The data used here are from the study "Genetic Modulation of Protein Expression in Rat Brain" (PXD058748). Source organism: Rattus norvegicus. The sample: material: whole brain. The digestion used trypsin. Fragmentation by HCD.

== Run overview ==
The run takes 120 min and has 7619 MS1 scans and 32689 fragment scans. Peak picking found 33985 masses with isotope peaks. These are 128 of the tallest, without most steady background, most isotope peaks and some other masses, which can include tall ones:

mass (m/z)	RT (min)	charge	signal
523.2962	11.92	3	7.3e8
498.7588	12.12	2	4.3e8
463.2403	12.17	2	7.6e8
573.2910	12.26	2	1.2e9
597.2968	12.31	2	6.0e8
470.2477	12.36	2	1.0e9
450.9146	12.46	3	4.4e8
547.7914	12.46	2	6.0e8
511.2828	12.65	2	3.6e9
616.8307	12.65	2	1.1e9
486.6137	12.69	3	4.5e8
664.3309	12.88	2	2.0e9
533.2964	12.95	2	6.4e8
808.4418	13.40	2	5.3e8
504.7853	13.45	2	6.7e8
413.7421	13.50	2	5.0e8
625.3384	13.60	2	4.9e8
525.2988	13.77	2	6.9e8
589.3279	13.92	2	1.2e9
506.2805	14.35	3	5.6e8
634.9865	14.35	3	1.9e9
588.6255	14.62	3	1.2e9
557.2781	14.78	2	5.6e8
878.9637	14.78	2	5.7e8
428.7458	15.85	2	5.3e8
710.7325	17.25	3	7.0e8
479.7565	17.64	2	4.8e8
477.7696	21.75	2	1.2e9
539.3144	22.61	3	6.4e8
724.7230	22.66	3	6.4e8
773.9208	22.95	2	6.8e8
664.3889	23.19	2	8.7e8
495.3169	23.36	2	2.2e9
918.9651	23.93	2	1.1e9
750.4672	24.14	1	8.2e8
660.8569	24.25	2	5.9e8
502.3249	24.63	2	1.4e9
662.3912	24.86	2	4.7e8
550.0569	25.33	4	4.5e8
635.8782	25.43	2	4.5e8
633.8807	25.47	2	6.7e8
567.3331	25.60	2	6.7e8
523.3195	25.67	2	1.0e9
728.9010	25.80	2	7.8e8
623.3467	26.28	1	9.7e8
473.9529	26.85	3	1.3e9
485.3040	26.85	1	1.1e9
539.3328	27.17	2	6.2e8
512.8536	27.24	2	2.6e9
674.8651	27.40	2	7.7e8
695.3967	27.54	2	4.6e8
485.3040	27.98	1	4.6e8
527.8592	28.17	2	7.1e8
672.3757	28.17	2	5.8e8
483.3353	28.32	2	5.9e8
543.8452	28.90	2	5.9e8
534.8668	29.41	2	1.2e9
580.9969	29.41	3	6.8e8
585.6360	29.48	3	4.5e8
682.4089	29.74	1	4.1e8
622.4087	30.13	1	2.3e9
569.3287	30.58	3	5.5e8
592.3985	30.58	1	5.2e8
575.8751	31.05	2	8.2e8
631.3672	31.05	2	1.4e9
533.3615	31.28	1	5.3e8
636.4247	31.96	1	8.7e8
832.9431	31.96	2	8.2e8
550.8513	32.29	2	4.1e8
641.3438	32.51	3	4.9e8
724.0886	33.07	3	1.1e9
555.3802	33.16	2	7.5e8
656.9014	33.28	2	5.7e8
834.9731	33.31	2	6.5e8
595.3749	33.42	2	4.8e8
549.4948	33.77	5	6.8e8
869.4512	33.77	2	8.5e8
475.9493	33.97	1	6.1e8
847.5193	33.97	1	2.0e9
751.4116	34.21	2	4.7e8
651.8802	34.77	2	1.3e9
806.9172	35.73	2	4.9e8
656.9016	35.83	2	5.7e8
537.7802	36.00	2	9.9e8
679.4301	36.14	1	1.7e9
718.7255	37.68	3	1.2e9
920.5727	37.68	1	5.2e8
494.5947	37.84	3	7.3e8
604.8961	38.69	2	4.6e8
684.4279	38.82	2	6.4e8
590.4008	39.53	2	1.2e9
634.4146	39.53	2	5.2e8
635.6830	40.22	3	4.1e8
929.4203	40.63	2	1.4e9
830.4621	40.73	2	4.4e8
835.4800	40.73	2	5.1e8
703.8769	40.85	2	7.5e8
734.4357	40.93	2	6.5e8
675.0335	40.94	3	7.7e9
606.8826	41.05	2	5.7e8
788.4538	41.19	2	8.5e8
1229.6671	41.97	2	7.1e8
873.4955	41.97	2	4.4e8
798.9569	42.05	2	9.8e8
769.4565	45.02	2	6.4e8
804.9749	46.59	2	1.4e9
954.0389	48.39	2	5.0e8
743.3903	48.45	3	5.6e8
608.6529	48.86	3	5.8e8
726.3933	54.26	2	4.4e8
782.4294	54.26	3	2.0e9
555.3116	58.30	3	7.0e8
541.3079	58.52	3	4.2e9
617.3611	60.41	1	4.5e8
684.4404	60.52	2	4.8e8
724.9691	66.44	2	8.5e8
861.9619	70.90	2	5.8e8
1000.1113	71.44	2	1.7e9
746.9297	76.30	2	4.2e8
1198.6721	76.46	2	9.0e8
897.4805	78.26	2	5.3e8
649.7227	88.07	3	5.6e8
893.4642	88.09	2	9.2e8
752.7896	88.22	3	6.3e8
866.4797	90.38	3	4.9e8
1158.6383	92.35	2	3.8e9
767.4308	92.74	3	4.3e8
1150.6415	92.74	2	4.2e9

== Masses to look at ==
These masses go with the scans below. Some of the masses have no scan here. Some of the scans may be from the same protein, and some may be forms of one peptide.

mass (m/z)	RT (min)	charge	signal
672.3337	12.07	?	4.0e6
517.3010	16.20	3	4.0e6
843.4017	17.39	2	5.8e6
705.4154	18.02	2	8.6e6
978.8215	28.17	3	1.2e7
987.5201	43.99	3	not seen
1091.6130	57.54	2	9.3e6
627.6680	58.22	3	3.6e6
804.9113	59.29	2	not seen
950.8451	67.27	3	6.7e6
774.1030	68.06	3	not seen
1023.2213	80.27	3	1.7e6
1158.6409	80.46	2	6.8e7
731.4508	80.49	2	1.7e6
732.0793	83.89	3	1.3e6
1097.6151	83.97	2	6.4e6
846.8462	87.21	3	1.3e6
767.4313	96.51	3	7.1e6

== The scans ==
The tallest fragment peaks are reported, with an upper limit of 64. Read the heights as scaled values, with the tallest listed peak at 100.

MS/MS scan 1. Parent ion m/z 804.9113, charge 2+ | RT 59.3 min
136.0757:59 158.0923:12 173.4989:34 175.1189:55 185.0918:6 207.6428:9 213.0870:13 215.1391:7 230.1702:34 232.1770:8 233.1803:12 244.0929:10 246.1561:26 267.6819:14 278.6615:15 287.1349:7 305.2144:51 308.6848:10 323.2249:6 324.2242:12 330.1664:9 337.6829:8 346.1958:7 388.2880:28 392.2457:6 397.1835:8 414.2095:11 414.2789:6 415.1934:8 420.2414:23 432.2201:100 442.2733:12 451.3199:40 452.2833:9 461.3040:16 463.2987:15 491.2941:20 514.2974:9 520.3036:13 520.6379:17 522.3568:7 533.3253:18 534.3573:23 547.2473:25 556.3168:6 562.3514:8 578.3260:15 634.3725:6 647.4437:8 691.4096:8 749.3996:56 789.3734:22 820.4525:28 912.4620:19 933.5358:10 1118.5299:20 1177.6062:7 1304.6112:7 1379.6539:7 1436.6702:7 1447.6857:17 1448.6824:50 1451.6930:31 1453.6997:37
Hits: {"(tmtpro)-WSLELEDQER": "99%"}
From: Nuclear pore glycoprotein p62 (Nup62, P17955)
Peak assignments: y1-17 158.09 | y1 175.12 | y2-17 287.13 | tag ion 305.21 | int. SLE 330.17 | y3-18 414.21 | y3-17 415.19 | y3 432.22 | a1 463.30 | b1 491.29 | y4 547.25 | b2 578.33 | b3 691.41 | y6 789.37 | b4 820.45 | b5 933.54 | y9 1118.53 | b7 1177.61

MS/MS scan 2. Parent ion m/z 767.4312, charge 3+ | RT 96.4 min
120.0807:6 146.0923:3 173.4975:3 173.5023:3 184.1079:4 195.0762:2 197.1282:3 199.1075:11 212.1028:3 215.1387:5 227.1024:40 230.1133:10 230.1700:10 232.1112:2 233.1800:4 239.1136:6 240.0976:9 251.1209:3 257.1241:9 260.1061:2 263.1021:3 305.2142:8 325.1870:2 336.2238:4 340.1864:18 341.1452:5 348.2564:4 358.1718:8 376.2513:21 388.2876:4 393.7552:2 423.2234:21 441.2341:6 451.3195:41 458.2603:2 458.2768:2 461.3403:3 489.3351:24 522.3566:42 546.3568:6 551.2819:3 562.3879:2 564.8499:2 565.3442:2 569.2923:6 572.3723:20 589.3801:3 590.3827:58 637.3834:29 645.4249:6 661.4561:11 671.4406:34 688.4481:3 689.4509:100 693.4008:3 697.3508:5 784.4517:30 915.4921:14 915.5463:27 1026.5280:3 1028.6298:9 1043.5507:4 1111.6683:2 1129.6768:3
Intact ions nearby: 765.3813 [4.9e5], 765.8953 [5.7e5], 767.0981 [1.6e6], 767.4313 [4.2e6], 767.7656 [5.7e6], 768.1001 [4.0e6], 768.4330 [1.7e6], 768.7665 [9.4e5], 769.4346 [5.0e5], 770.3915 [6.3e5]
Hits: {"(tmtpro)-ALTVPELTQQMFDAK(tmtpro)": "99%"}
From: Tubulin beta-3 chain (Tubb3, Q4QRB4) (or a close relative)
Peak assignments: Imm-F 120.08 | int. VP 197.13 | int. PE-28 199.11 | int. TQ-18 212.10 | int. LT 215.14 | int. PE 227.10 | int. TQ 230.11 | int. QM-28 232.11 | int. QQ 257.12 | int. QM 260.11 | int. FD 263.10 | tag ion 305.21 | int. PEL 340.19 | a1 348.26 | int. TQQ 358.17 | b1 376.25 | int. PELT 441.23 | y1 451.32 | a2 461.34 | b2 489.34 | y2 522.36 | a3 562.39 | int. PELTQ 569.29 | b3-18 572.37 | b3 590.38 | y3 637.38 | a4 661.46 | b4-18 671.44 | b4 689.45 | int. PELTQQ 697.35 | y4 784.45 | y5 915.49 | b6 915.55 | y6-17 1026.53 | b7 1028.63 | y6 1043.55 | b8-18 1111.67 | b8 1129.68

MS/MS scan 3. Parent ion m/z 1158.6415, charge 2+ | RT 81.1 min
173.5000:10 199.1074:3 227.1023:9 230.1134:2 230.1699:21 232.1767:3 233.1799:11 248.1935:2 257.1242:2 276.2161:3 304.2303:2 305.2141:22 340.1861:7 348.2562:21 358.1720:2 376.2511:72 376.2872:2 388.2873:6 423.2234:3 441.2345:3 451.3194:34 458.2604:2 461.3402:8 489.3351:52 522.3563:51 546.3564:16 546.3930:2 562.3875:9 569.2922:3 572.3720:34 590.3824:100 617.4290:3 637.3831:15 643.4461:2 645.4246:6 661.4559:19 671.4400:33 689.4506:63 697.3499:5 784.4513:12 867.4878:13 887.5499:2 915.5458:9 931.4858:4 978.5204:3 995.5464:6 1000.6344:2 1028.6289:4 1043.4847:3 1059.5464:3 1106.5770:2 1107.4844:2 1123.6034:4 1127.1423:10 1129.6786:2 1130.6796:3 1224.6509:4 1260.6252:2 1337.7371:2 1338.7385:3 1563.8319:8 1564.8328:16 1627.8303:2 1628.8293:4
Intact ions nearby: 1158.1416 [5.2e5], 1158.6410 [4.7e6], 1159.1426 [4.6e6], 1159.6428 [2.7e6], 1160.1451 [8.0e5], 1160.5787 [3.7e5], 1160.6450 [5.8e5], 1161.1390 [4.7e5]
Relative to scan 2, this peptide measures about 16.00 Da heavier. Shared peaks include that scan's b4, b6, b7, b8, y1, y2, y3 and y4. Shifted by that mass: scan 2's y5 to 931.49, y6 to 1059.55.
Hits: {"(tmtpro)-ALTVPELTQQM(ox)FDAK(tmtpro)": "99%"}
From: Tubulin beta-3 chain (Tubb3, Q4QRB4) (or a close relative)
Peak assignments: int. PE-28 199.11 | int. PE 227.10 | int. TQ 230.11 | int. QQ 257.12 | tag ion 305.21 | int. PEL 340.19 | a1 348.26 | int. TQQ 358.17 | b1 376.25 | int. PELT 441.23 | y1 451.32 | a2 461.34 | b2 489.34 | y2 522.36 | a3 562.39 | int. PELTQ 569.29 | b3-18 572.37 | b3 590.38 | y3 637.38 | a4 661.46 | b4-18 671.44 | b4 689.45 | int. PELTQQ 697.35 | y4 784.45 | y5-64 867.49 | a6 887.55 | b6 915.55 | y5 931.49 | y6-64 995.55 | a7 1000.63 | b7 1028.63 | y6 1059.55 | y7-64 1123.60 | b8 1129.68 | y8-64 1224.65 | y9-64 1337.74 | y9-64 iso1 1338.74 | y11-64 1563.83 | y11-64 iso1 1564.83 | y11 1627.83 | y11 iso1 1628.83

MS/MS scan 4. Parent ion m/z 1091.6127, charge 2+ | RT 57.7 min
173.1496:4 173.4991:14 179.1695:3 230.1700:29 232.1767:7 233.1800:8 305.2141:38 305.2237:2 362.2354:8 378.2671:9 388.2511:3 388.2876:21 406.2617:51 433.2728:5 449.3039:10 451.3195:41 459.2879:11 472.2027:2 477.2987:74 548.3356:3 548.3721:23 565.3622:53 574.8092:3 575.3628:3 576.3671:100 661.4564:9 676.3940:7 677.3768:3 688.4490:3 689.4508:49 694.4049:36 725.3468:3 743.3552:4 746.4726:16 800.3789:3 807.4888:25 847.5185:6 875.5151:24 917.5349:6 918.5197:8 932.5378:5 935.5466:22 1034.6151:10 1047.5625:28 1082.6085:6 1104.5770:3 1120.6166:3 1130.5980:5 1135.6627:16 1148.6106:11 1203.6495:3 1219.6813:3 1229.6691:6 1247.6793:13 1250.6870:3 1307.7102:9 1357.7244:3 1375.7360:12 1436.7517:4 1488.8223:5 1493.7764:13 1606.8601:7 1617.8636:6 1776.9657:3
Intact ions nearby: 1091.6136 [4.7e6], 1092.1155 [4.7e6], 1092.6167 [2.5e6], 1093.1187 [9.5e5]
Hits: {"(tmtpro)-TAVLGEGDTVQLENK(tmtpro)": "99%"}
From: Pirin (Pir, Q5M827)
Peak assignments: tag ion 305.21 | a1 378.27 | b1 406.26 | a2 449.30 | y1 451.32 | b2-18 459.29 | b2 477.30 | y2-17 548.34 | a3 548.37 | y2 565.36 | b3 576.37 | a4 661.46 | y3-18 676.39 | y3-17 677.38 | b4 689.45 | y3 694.40 | b5 746.47 | y4 807.49 | a6 847.52 | b6 875.52 | y5-18 917.53 | y5-17 918.52 | b7 932.54 | y5 935.55 | y6 1034.62 | b8 1047.56 | precursor-18(2+) 1082.61 | a9 1120.62 | b9-18 1130.60 | y7 1135.66 | b9 1148.61 | a10 1219.68 | b10-18 1229.67 | b10 1247.68 | y8 1250.69 | y9 1307.71 | b11-18 1357.72 | b11 1375.74 | y10 1436.75 | b12 1488.82 | y11 1493.78 | y12 1606.86 | b13 1617.86 | y14 1776.97

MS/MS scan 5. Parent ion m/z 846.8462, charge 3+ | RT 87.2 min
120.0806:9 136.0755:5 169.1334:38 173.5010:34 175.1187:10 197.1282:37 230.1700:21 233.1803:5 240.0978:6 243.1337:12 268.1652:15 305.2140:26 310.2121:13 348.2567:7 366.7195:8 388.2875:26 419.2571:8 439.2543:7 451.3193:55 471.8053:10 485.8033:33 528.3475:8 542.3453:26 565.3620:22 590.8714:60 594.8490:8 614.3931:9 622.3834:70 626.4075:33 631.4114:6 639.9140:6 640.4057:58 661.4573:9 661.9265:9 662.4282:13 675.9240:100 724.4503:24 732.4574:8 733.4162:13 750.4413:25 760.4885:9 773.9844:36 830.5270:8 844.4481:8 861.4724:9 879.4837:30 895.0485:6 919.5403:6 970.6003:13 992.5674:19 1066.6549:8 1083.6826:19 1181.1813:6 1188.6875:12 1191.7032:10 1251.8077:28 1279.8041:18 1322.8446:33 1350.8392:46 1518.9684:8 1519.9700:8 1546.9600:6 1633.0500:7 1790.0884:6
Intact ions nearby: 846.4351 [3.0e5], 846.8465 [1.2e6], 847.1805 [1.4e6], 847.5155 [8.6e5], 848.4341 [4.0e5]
Hits: {"(tmtpro)-GLRPLELPVAPVIEQGNK(tmtpro)": "99%"}
From: Spindlin interactor and repressor of chromatin binding (Spindoc, A0A0G2KB48)
Peak assignments: int. PV-28 169.13 | int. PV 197.13 | int. LE 243.13 | int. PVA 268.17 | tag ion 305.21 | int. LPV 310.21 | int. ELPV 439.25 | y1 451.32 | b6(2+) 485.80 | b7(2+) 542.35 | y2 565.36 | b8(2+) 590.87 | y8(2+) 594.85 | b3-17 614.39 | y3 622.38 | b9(2+) 640.41 | b10(2+) 675.92 | b11(2+) 724.45 | y4-17 733.42 | y4 750.44 | b12(2+) 773.98 | b13(2+) 830.53 | y5-18 861.47 | y5 879.48 | b14(2+) 895.05 | b6 970.60 | y6 992.57 | b7-17 1066.65 | b7 1083.68 | y8 1188.69 | a9 1251.81 | b9 1279.80 | a10 1322.84 | b10 1350.84 | a12 1518.97 | a12 iso1 1519.97 | b12 1546.96

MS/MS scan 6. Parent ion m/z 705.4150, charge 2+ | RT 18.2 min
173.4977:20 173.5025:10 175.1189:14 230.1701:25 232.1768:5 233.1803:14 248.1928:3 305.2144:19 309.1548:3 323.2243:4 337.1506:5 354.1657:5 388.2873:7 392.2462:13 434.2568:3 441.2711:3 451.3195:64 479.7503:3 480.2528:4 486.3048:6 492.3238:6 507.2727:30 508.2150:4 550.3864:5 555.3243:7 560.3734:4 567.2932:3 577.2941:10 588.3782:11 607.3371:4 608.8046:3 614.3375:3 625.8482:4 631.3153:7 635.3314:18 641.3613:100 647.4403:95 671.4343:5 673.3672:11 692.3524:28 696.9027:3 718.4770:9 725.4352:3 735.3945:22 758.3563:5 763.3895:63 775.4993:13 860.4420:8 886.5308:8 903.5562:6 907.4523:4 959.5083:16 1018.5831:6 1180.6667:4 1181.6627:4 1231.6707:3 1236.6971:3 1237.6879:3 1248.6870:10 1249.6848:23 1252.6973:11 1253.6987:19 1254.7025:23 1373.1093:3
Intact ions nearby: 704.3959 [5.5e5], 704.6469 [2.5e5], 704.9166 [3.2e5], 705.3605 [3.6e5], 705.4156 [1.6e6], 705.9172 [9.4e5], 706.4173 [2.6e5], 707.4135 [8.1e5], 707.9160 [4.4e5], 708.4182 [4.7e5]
Hits: {"(tmtpro)-SDQGAPVK(tmtpro)": "99%"}
From: Myosin phosphatase Rho interacting protein (Mprip, A0A0G2JUR5)
Peak assignments: tag ion 305.21 | b1 392.25 | y1 451.32 | b2 507.27 | y2 550.39 | a3 607.34 | b3 635.33 | y3 647.44 | b4 692.35 | precursor-17(2+) 696.90 | y4 718.48 | a5 735.39 | b5 763.39 | y5 775.50 | b6 860.44 | y6-17 886.53 | y6 903.56 | b7 959.51 | y7 1018.58

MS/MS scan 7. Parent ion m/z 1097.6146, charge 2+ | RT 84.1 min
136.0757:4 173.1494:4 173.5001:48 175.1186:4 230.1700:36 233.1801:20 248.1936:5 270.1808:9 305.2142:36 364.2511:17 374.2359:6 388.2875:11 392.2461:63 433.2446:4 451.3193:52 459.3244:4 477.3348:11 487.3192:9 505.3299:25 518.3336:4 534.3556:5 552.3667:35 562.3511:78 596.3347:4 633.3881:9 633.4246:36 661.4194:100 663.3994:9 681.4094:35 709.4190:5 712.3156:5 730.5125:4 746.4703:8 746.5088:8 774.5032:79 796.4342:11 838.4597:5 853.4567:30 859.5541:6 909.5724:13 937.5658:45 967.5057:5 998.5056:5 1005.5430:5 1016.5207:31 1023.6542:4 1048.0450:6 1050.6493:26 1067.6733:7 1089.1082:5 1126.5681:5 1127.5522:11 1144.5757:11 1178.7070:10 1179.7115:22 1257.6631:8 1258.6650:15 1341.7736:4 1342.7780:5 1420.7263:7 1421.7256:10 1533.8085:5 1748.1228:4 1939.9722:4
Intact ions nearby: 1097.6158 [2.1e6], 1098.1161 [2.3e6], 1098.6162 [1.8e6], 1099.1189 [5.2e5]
Hits: {"(tmtpro)-SLGVLYLQYGDETK(tmtpro)": "99%"}
From: Enhancer trap locus 4 (Etl4, A0A8I6GEH8)
Peak assignments: Imm-Y 136.08 | int. LGV 270.18 | tag ion 305.21 | a1 364.25 | b1 392.25 | int. GVLY 433.24 | y1 451.32 | a2 477.33 | b2-18 487.32 | b2 505.33 | a3 534.36 | y2 552.37 | b3 562.35 | a4 633.42 | b4 661.42 | y3-18 663.40 | y3 681.41 | a5 746.51 | b5 774.50 | y4 796.43 | y5 853.46 | a6 909.57 | b6 937.57 | y6-18 998.51 | y6 1016.52 | b7 1050.65 | precursor-17(2+) 1089.11 | y7-18 1126.57 | y7-17 1127.55 | y7 1144.58 | b8 1178.71 | y8 1257.66 | b9 1341.77 | b9 iso1 1342.78 | y9 1420.73 | y9 iso1 1421.73 | y10 1533.81

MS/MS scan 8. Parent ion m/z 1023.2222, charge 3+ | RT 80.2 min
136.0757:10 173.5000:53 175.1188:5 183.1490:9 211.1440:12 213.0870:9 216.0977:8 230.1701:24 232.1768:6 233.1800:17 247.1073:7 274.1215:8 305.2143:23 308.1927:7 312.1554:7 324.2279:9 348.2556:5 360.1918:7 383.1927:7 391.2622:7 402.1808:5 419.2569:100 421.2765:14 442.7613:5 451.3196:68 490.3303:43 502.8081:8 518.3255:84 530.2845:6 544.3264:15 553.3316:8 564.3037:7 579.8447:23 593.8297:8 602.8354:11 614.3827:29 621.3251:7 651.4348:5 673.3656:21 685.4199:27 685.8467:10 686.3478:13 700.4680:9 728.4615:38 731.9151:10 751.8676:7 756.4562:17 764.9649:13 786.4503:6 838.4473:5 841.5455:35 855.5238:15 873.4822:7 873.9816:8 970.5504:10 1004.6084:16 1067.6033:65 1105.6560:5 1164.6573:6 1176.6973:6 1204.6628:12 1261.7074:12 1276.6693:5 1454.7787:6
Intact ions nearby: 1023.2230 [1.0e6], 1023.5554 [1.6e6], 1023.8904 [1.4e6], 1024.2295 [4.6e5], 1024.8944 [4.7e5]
Hits: {"(tmtpro)-NVPILYTASQAC(cam)LQHPDVAAYK(tmtpro)": "99%"}
From: Catenin alpha-1 (Ctnna1, Q5U302)
Peak assignments: Imm-Y 136.08 | int. PI-28 183.15 | int. PI 211.14 | int. PD 213.09 | int. SQ 216.10 | int. C(cam)L 274.12 | tag ion 305.21 | int. PDV 312.16 | int. PIL 324.23 | int. PDVA 383.19 | a1 391.26 | int. C(cam)LQ 402.18 | b1 419.26 | y1 451.32 | a2 490.33 | b2 518.33 | y8-18(2+) 593.83 | y8(2+) 602.84 | y2 614.38 | y3 685.42 | a4 700.47 | b4 728.46 | y4 756.46 | b5 841.55 | y5 855.52 | y6 970.55 | b6 1004.61 | y7 1067.60 | b7 1105.66 | b8 1176.70 | y8 1204.66

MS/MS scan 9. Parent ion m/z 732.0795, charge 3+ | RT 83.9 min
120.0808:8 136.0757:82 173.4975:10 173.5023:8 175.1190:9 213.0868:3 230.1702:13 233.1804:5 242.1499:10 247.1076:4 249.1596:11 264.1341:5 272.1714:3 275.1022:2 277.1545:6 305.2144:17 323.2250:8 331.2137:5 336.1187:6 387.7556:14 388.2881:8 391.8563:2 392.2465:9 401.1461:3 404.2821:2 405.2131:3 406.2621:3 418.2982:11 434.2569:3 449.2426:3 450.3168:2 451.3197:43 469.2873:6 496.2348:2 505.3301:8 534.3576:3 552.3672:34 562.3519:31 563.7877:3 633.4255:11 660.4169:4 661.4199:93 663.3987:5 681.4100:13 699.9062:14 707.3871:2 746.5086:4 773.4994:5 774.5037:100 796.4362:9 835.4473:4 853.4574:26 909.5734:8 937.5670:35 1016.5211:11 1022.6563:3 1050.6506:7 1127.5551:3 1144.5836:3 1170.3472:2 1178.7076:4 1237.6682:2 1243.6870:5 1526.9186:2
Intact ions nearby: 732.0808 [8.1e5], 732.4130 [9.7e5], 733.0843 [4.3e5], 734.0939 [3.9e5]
Same neutral mass as scan 7, at another charge and at about the same time. The peaks in common include scan 7's b8, y1, y2, y3, y4, y5, y6 and y7.
Hits: {"(tmtpro)-SLGVLYLQYGDETK(tmtpro)": "99%"}
From: Enhancer trap locus 4 (Etl4, A0A8I6GEH8)
Peak assignments: Imm-Y 136.08 | int. LQ 242.15 | int. LY-28 249.16 | int. LY 277.15 | tag ion 305.21 | int. YGD 336.12 | b1 392.25 | int. YLQ 405.21 | y1 451.32 | b2 505.33 | a3 534.36 | y2 552.37 | b3 562.35 | y7-18(2+) 563.79 | a4 633.43 | b4 661.42 | y3-18 663.40 | y3 681.41 | a5 746.51 | b5 774.50 | y4 796.44 | y5-18 835.45 | y5 853.46 | a6 909.57 | b6 937.57 | y6 1016.52 | a7 1022.66 | b7 1050.65 | y7-17 1127.56 | y7 1144.58 | b8 1178.71

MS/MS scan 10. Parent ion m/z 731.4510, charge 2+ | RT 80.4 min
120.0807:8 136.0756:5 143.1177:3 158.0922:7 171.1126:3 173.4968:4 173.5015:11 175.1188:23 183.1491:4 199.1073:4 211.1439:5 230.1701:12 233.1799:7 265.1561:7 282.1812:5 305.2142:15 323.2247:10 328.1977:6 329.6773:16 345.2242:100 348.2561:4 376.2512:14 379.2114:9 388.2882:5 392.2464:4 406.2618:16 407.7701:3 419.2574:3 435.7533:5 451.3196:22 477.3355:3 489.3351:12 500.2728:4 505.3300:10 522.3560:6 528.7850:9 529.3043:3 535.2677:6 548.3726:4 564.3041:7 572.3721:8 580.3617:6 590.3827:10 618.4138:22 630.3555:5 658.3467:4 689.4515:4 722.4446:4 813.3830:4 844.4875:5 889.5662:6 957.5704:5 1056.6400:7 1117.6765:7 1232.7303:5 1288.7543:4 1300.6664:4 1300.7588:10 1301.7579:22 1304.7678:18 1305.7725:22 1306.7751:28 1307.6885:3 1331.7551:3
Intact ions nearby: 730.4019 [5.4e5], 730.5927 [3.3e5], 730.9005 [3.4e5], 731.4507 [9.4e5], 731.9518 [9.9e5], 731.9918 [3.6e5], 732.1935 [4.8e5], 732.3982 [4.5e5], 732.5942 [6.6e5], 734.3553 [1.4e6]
Hits: {"(tmtpro)-TVLLTGLDGIR": "99%"}
From: N-myc (and STAT) interactor (Nmi, A0ABK0L347)
Peak assignments: y1-17 158.09 | y1 175.12 | tag ion 305.21 | y3-17 328.20 | y3 345.22 | b1 406.26 | a2 477.34 | b2 505.33 | b3 618.41 | y6 630.36 | precursor-18(2+) 722.44 | y8 844.49 | b6 889.57 | y9 957.57 | y10 1056.64 | b8 1117.68

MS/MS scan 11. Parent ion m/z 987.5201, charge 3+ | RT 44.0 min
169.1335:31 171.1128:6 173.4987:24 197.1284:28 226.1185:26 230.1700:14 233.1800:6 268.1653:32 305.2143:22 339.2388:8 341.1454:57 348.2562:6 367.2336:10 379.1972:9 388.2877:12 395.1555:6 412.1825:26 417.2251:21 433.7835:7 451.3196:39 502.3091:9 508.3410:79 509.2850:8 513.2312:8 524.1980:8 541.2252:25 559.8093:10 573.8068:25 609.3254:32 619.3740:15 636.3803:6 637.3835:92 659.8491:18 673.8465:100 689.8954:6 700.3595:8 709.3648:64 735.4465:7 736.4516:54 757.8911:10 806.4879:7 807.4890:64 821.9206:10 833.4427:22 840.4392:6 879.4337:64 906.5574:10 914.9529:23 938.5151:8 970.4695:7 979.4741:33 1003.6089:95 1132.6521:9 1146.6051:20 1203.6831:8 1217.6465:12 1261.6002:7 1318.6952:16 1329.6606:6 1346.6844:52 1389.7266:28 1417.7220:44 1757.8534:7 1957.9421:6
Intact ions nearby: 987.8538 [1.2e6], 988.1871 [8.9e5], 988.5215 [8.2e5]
Hits: {"(tmtpro)-QREDLAEAEAPQDAEPVAVEGK(tmtpro)": "98%"}
From: SIN3 transcription regulator family member B (Nwd1, A0A8I6AD74)
Peak assignments: int. PV-28 169.13 | int. VA 171.11 | int. PV 197.13 | int. PQ 226.12 | int. PVA 268.17 | tag ion 305.21 | int. PQD 341.15 | int. PVAV 367.23 | int. APQD 412.18 | b4(2+) 417.23 | y1 451.32 | y7(2+) 502.31 | y2 508.34 | b6(2+) 509.29 | int. PQDAE 541.23 | b7(2+) 573.81 | b8(2+) 609.33 | y3-18 619.37 | y3 637.38 | b9(2+) 673.85 | b10-18(2+) 700.36 | b10(2+) 709.36 | y4 736.45 | b11(2+) 757.89 | y5 807.49 | b12(2+) 821.92 | b4 833.44 | b13(2+) 879.43 | y6 906.56 | b14(2+) 914.95 | b15-18(2+) 970.47 | b15(2+) 979.47 | y7 1003.61 | y8 1132.65 | b7 1146.61 | y9 1203.68 | b8 1217.65 | a9 1318.70 | b9-17 1329.66 | b9 1346.68 | a10 1389.73 | b10 1417.72 | b13 1757.85 | b15 1957.94

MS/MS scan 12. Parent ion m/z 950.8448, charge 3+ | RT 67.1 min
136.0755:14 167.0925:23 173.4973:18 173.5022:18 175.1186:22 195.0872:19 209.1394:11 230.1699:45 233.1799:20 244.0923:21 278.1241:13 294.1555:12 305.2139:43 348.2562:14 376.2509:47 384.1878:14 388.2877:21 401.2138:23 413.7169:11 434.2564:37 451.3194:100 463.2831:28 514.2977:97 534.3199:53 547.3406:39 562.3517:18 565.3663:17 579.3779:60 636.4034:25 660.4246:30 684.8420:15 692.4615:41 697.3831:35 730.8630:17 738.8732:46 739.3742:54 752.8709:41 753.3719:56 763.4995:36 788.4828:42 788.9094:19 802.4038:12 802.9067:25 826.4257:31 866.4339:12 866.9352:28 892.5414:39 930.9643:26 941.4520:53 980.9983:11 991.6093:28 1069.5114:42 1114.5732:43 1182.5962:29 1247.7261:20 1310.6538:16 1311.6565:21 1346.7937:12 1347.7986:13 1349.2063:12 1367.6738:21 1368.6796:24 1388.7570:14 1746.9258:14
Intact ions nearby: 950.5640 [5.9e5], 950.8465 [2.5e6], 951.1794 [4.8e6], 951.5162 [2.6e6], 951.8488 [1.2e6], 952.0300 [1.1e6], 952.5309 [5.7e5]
Hits: {"(tmtpro)-ASAYEDQLQGHVQQVEALQK(tmtpro)": "99%"}
From: Myosin phosphatase Rho interacting protein (Mprip, A0A0G2JUR5)
Peak assignments: Imm-Y 136.08 | int. GH-28 167.09 | int. GH 195.09 | int. DQ 244.09 | int. GHV 294.16 | tag ion 305.21 | a1 348.26 | b1 376.25 | y1 451.32 | b2 463.28 | b3 534.32 | y2-17 562.35 | y2 579.38 | y3 692.46 | b4 697.38 | b11(2+) 752.87 | b11(2+) iso1 753.37 | y4 763.50 | b12(2+) 802.40 | b5 826.43 | b13(2+) 866.43 | y5 892.54 | b6 941.45 | y6 991.61 | b7 1069.51 | b8 1182.60 | y8 1247.73 | b9 1310.65 | b9 iso1 1311.66 | y9 1346.79 | y9 iso1 1347.80 | b10 1367.67 | b10 iso1 1368.68

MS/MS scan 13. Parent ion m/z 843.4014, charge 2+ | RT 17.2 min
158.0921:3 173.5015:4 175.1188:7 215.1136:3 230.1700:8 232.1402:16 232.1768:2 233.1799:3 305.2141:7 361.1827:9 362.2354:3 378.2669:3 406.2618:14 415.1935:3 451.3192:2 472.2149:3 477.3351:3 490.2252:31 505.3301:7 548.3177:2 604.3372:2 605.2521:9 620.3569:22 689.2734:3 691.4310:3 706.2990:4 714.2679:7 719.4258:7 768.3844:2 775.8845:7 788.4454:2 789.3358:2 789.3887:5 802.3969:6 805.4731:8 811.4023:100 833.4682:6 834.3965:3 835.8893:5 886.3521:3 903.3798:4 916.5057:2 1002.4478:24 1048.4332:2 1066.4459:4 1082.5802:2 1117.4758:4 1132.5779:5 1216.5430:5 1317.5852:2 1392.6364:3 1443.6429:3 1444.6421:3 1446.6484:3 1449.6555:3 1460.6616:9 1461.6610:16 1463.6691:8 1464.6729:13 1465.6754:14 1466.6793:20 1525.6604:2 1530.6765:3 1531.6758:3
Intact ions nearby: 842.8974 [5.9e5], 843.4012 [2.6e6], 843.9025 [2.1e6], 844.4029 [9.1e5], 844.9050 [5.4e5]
Hits: {"(tmtpro)-TVDVNM(ox)TDEEGR": "99%"}
From: Acyl-CoA-binding domain-containing protein 6 (Acbd6, Q5RJK8)
Peak assignments: y1-17 158.09 | y1 175.12 | y2-17 215.11 | y2 232.14 | tag ion 305.21 | y3 361.18 | a1 378.27 | b1 406.26 | y4-18 472.21 | a2 477.34 | y4 490.23 | b2 505.33 | y5 605.25 | b3 620.36 | y6-17 689.27 | a4 691.43 | y6 706.30 | b4 719.43 | y7-64 789.34 | a5 805.47 | precursor-64(2+) 811.40 | b5 833.47 | precursor-18(2+) 834.40 | y8-64 903.38 | b6-64 916.51 | y9-64 1002.45 | y9-18 1048.43 | y9 1066.45 | y10-64 1117.48 | b8-64 1132.58 | y11-64 1216.54

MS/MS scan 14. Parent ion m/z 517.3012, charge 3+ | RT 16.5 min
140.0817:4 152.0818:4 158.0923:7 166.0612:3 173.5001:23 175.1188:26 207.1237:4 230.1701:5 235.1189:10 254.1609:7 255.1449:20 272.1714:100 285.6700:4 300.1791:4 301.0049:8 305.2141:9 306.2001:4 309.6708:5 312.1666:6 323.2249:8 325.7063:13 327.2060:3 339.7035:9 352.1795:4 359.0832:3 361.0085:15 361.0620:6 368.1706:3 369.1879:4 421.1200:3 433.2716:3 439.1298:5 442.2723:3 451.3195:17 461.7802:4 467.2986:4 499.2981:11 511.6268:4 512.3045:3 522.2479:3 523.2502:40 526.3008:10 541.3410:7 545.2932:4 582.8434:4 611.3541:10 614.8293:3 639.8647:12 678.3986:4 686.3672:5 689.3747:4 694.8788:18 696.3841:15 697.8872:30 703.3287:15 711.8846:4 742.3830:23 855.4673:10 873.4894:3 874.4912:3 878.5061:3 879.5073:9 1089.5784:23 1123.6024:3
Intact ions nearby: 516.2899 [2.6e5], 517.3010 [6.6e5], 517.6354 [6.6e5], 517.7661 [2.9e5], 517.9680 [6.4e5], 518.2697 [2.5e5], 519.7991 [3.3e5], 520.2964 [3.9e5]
Hits: {"(tmtpro)-RPHIGGELGGPR": "75%", "(tmtpro)-RPHLGGELGGPR": "20%"}
I/L variants: identical fragment masses.
From: Sodium/calcium exchanger 2 (Slc8a2, P48768) (or a close relative)
Peak assignments (best match): y1-17 158.09 | y1 175.12 | int. PH-28 207.12 | int. PH 235.12 | y2-18 254.16 | y2-17 255.14 | y2 272.17 | tag ion 305.21 | y3-17 312.17 | b3-17(2+) 339.70 | y4-17 369.19 | b5(2+) 433.27 | b6(2+) 461.78 | y5 499.30 | precursor-17(3+) 511.63 | b7(2+) 526.30 | b2-17 541.34 | y11(2+) 545.29 | b8(2+) 582.84 | b9(2+) 611.35 | b10(2+) 639.86 | b3-17 678.40 | y8 742.38 | y9 855.47 | y11 1089.58

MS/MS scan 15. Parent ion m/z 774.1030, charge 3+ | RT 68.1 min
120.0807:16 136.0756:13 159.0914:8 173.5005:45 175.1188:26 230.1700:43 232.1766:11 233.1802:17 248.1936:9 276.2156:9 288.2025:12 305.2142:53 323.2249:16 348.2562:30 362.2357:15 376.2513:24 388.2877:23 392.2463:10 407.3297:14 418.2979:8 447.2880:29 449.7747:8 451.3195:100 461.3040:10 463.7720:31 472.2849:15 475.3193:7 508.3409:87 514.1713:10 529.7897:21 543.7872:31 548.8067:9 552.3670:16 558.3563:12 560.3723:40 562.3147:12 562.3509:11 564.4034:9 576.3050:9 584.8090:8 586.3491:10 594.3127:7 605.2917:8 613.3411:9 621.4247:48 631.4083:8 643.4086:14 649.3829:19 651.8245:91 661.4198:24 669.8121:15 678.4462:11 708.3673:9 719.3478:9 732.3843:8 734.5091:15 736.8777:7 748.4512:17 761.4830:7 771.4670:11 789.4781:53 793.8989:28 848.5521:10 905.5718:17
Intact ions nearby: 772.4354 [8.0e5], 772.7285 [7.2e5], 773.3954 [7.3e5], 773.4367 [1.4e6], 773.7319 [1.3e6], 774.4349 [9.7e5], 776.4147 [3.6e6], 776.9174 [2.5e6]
Hits: {"(tmtpro)-AAITQHC(cam)TDLGNLLGK(tmtpro)": "99%"}
From: Phospholipid-transporting ATPase (Atp8a2, A0A8I5ZQP3)
Peak assignments: tag ion 305.21 | a1 348.26 | b1 376.25 | b2 447.29 | y1 451.32 | b6(2+) 463.77 | y2 508.34 | int. HC(cam)TD 514.17 | b7(2+) 543.79 | b3 560.37 | b8(2+) 594.31 | y3 621.42 | b4-18 643.41 | b9(2+) 651.82 | b4 661.42 | b10(2+) 708.37 | y4 734.51 | b11(2+) 736.88 | a5 761.48 | b5-18 771.47 | b5 789.48 | b12(2+) 793.90 | y5 848.55 | y6 905.57

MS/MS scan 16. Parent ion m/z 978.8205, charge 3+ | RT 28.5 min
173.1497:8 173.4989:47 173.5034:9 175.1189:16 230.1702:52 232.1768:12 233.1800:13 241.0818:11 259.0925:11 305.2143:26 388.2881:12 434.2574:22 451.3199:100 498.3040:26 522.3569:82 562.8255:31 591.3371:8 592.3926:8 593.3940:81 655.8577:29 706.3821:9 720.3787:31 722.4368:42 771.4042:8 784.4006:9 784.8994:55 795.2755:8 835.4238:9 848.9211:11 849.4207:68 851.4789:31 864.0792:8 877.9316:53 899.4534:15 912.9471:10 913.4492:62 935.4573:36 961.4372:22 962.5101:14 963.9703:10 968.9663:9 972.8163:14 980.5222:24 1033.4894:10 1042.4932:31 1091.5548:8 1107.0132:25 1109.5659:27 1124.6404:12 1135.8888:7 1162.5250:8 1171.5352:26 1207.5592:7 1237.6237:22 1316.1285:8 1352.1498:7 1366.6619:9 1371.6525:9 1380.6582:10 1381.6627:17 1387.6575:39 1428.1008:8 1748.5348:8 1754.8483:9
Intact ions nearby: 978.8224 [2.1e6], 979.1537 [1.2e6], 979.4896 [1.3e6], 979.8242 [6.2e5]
Hits: {"(tmtpro)-EK(tmtpro)EEGEEEEGAEEEEAAK(tmtpro)": "99%"}
From: Neurofilament light polypeptide (Nefl, P19527)
Peak assignments: int. EE-18 241.08 | int. EE 259.09 | tag ion 305.21 | b1 434.26 | y1 451.32 | b3(2+) 498.30 | y2 522.36 | b4(2+) 562.83 | b5(2+) 591.34 | y3 593.39 | b6(2+) 655.86 | b7(2+) 720.38 | y4 722.44 | b8(2+) 784.90 | b9(2+) 849.42 | y5 851.48 | b10(2+) 877.93 | b11(2+) 913.45 | y6-18 962.51 | b12-18(2+) 968.97 | precursor-18(3+) 972.82 | y6 980.52 | b13-18(2+) 1033.49 | b13(2+) 1042.49 | y7-18 1091.55 | b14(2+) 1107.01 | y7 1109.57 | b4 1124.64 | b15-18(2+) 1162.53 | b15(2+) 1171.54 | y9 1237.62 | y10 1366.66 | b10 1754.85

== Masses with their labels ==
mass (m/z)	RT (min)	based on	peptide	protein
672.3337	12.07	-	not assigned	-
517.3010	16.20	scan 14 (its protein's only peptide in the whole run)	(tmtpro)-RPHIGGELGGPR (I or L uncertain)	Slc8a2 (or a close relative) (rests on one peptide)
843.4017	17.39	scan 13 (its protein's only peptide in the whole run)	(tmtpro)-TVDVNM(ox)TDEEGR	Acbd6 (rests on one peptide)
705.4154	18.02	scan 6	(tmtpro)-SDQGAPVK(tmtpro)	Mprip
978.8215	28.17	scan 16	(tmtpro)-EK(tmtpro)EEGEEEEGAEEEEAAK(tmtpro)	Nefl
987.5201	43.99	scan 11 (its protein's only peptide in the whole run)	(tmtpro)-QREDLAEAEAPQDAEPVAVEGK(tmtpro)	Nwd1 (rests on one peptide)
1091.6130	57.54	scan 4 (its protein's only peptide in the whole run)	(tmtpro)-TAVLGEGDTVQLENK(tmtpro)	Pir (rests on one peptide)
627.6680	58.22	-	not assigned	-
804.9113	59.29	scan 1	(tmtpro)-WSLELEDQER	Nup62
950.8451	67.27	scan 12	(tmtpro)-ASAYEDQLQGHVQQVEALQK(tmtpro)	Mprip
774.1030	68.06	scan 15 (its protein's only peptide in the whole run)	(tmtpro)-AAITQHC(cam)TDLGNLLGK(tmtpro)	Atp8a2 (rests on one peptide)
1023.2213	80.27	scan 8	(tmtpro)-NVPILYTASQAC(cam)LQHPDVAAYK(tmtpro)	Ctnna1
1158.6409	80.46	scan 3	(tmtpro)-ALTVPELTQQM(ox)FDAK(tmtpro)	Tubb3 (or a close relative)
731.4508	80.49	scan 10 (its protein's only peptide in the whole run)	(tmtpro)-TVLLTGLDGIR	Nmi (rests on one peptide)
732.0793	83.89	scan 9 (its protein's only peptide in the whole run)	(tmtpro)-SLGVLYLQYGDETK(tmtpro)	Etl4 (rests on one peptide)
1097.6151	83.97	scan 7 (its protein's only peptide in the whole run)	(tmtpro)-SLGVLYLQYGDETK(tmtpro)	Etl4 (rests on one peptide)
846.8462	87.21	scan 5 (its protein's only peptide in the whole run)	(tmtpro)-GLRPLELPVAPVIEQGNK(tmtpro)	Spindoc (rests on one peptide)
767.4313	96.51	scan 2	(tmtpro)-ALTVPELTQQMFDAK(tmtpro)	Tubb3 (or a close relative)

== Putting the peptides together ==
- Scans 6 and 12: 2 peptides of Myosin phosphatase Rho interacting protein (Mprip, A0A0G2JUR5). These scans cover residues 1051-1070 and 1310-1317 of its 2428 residues.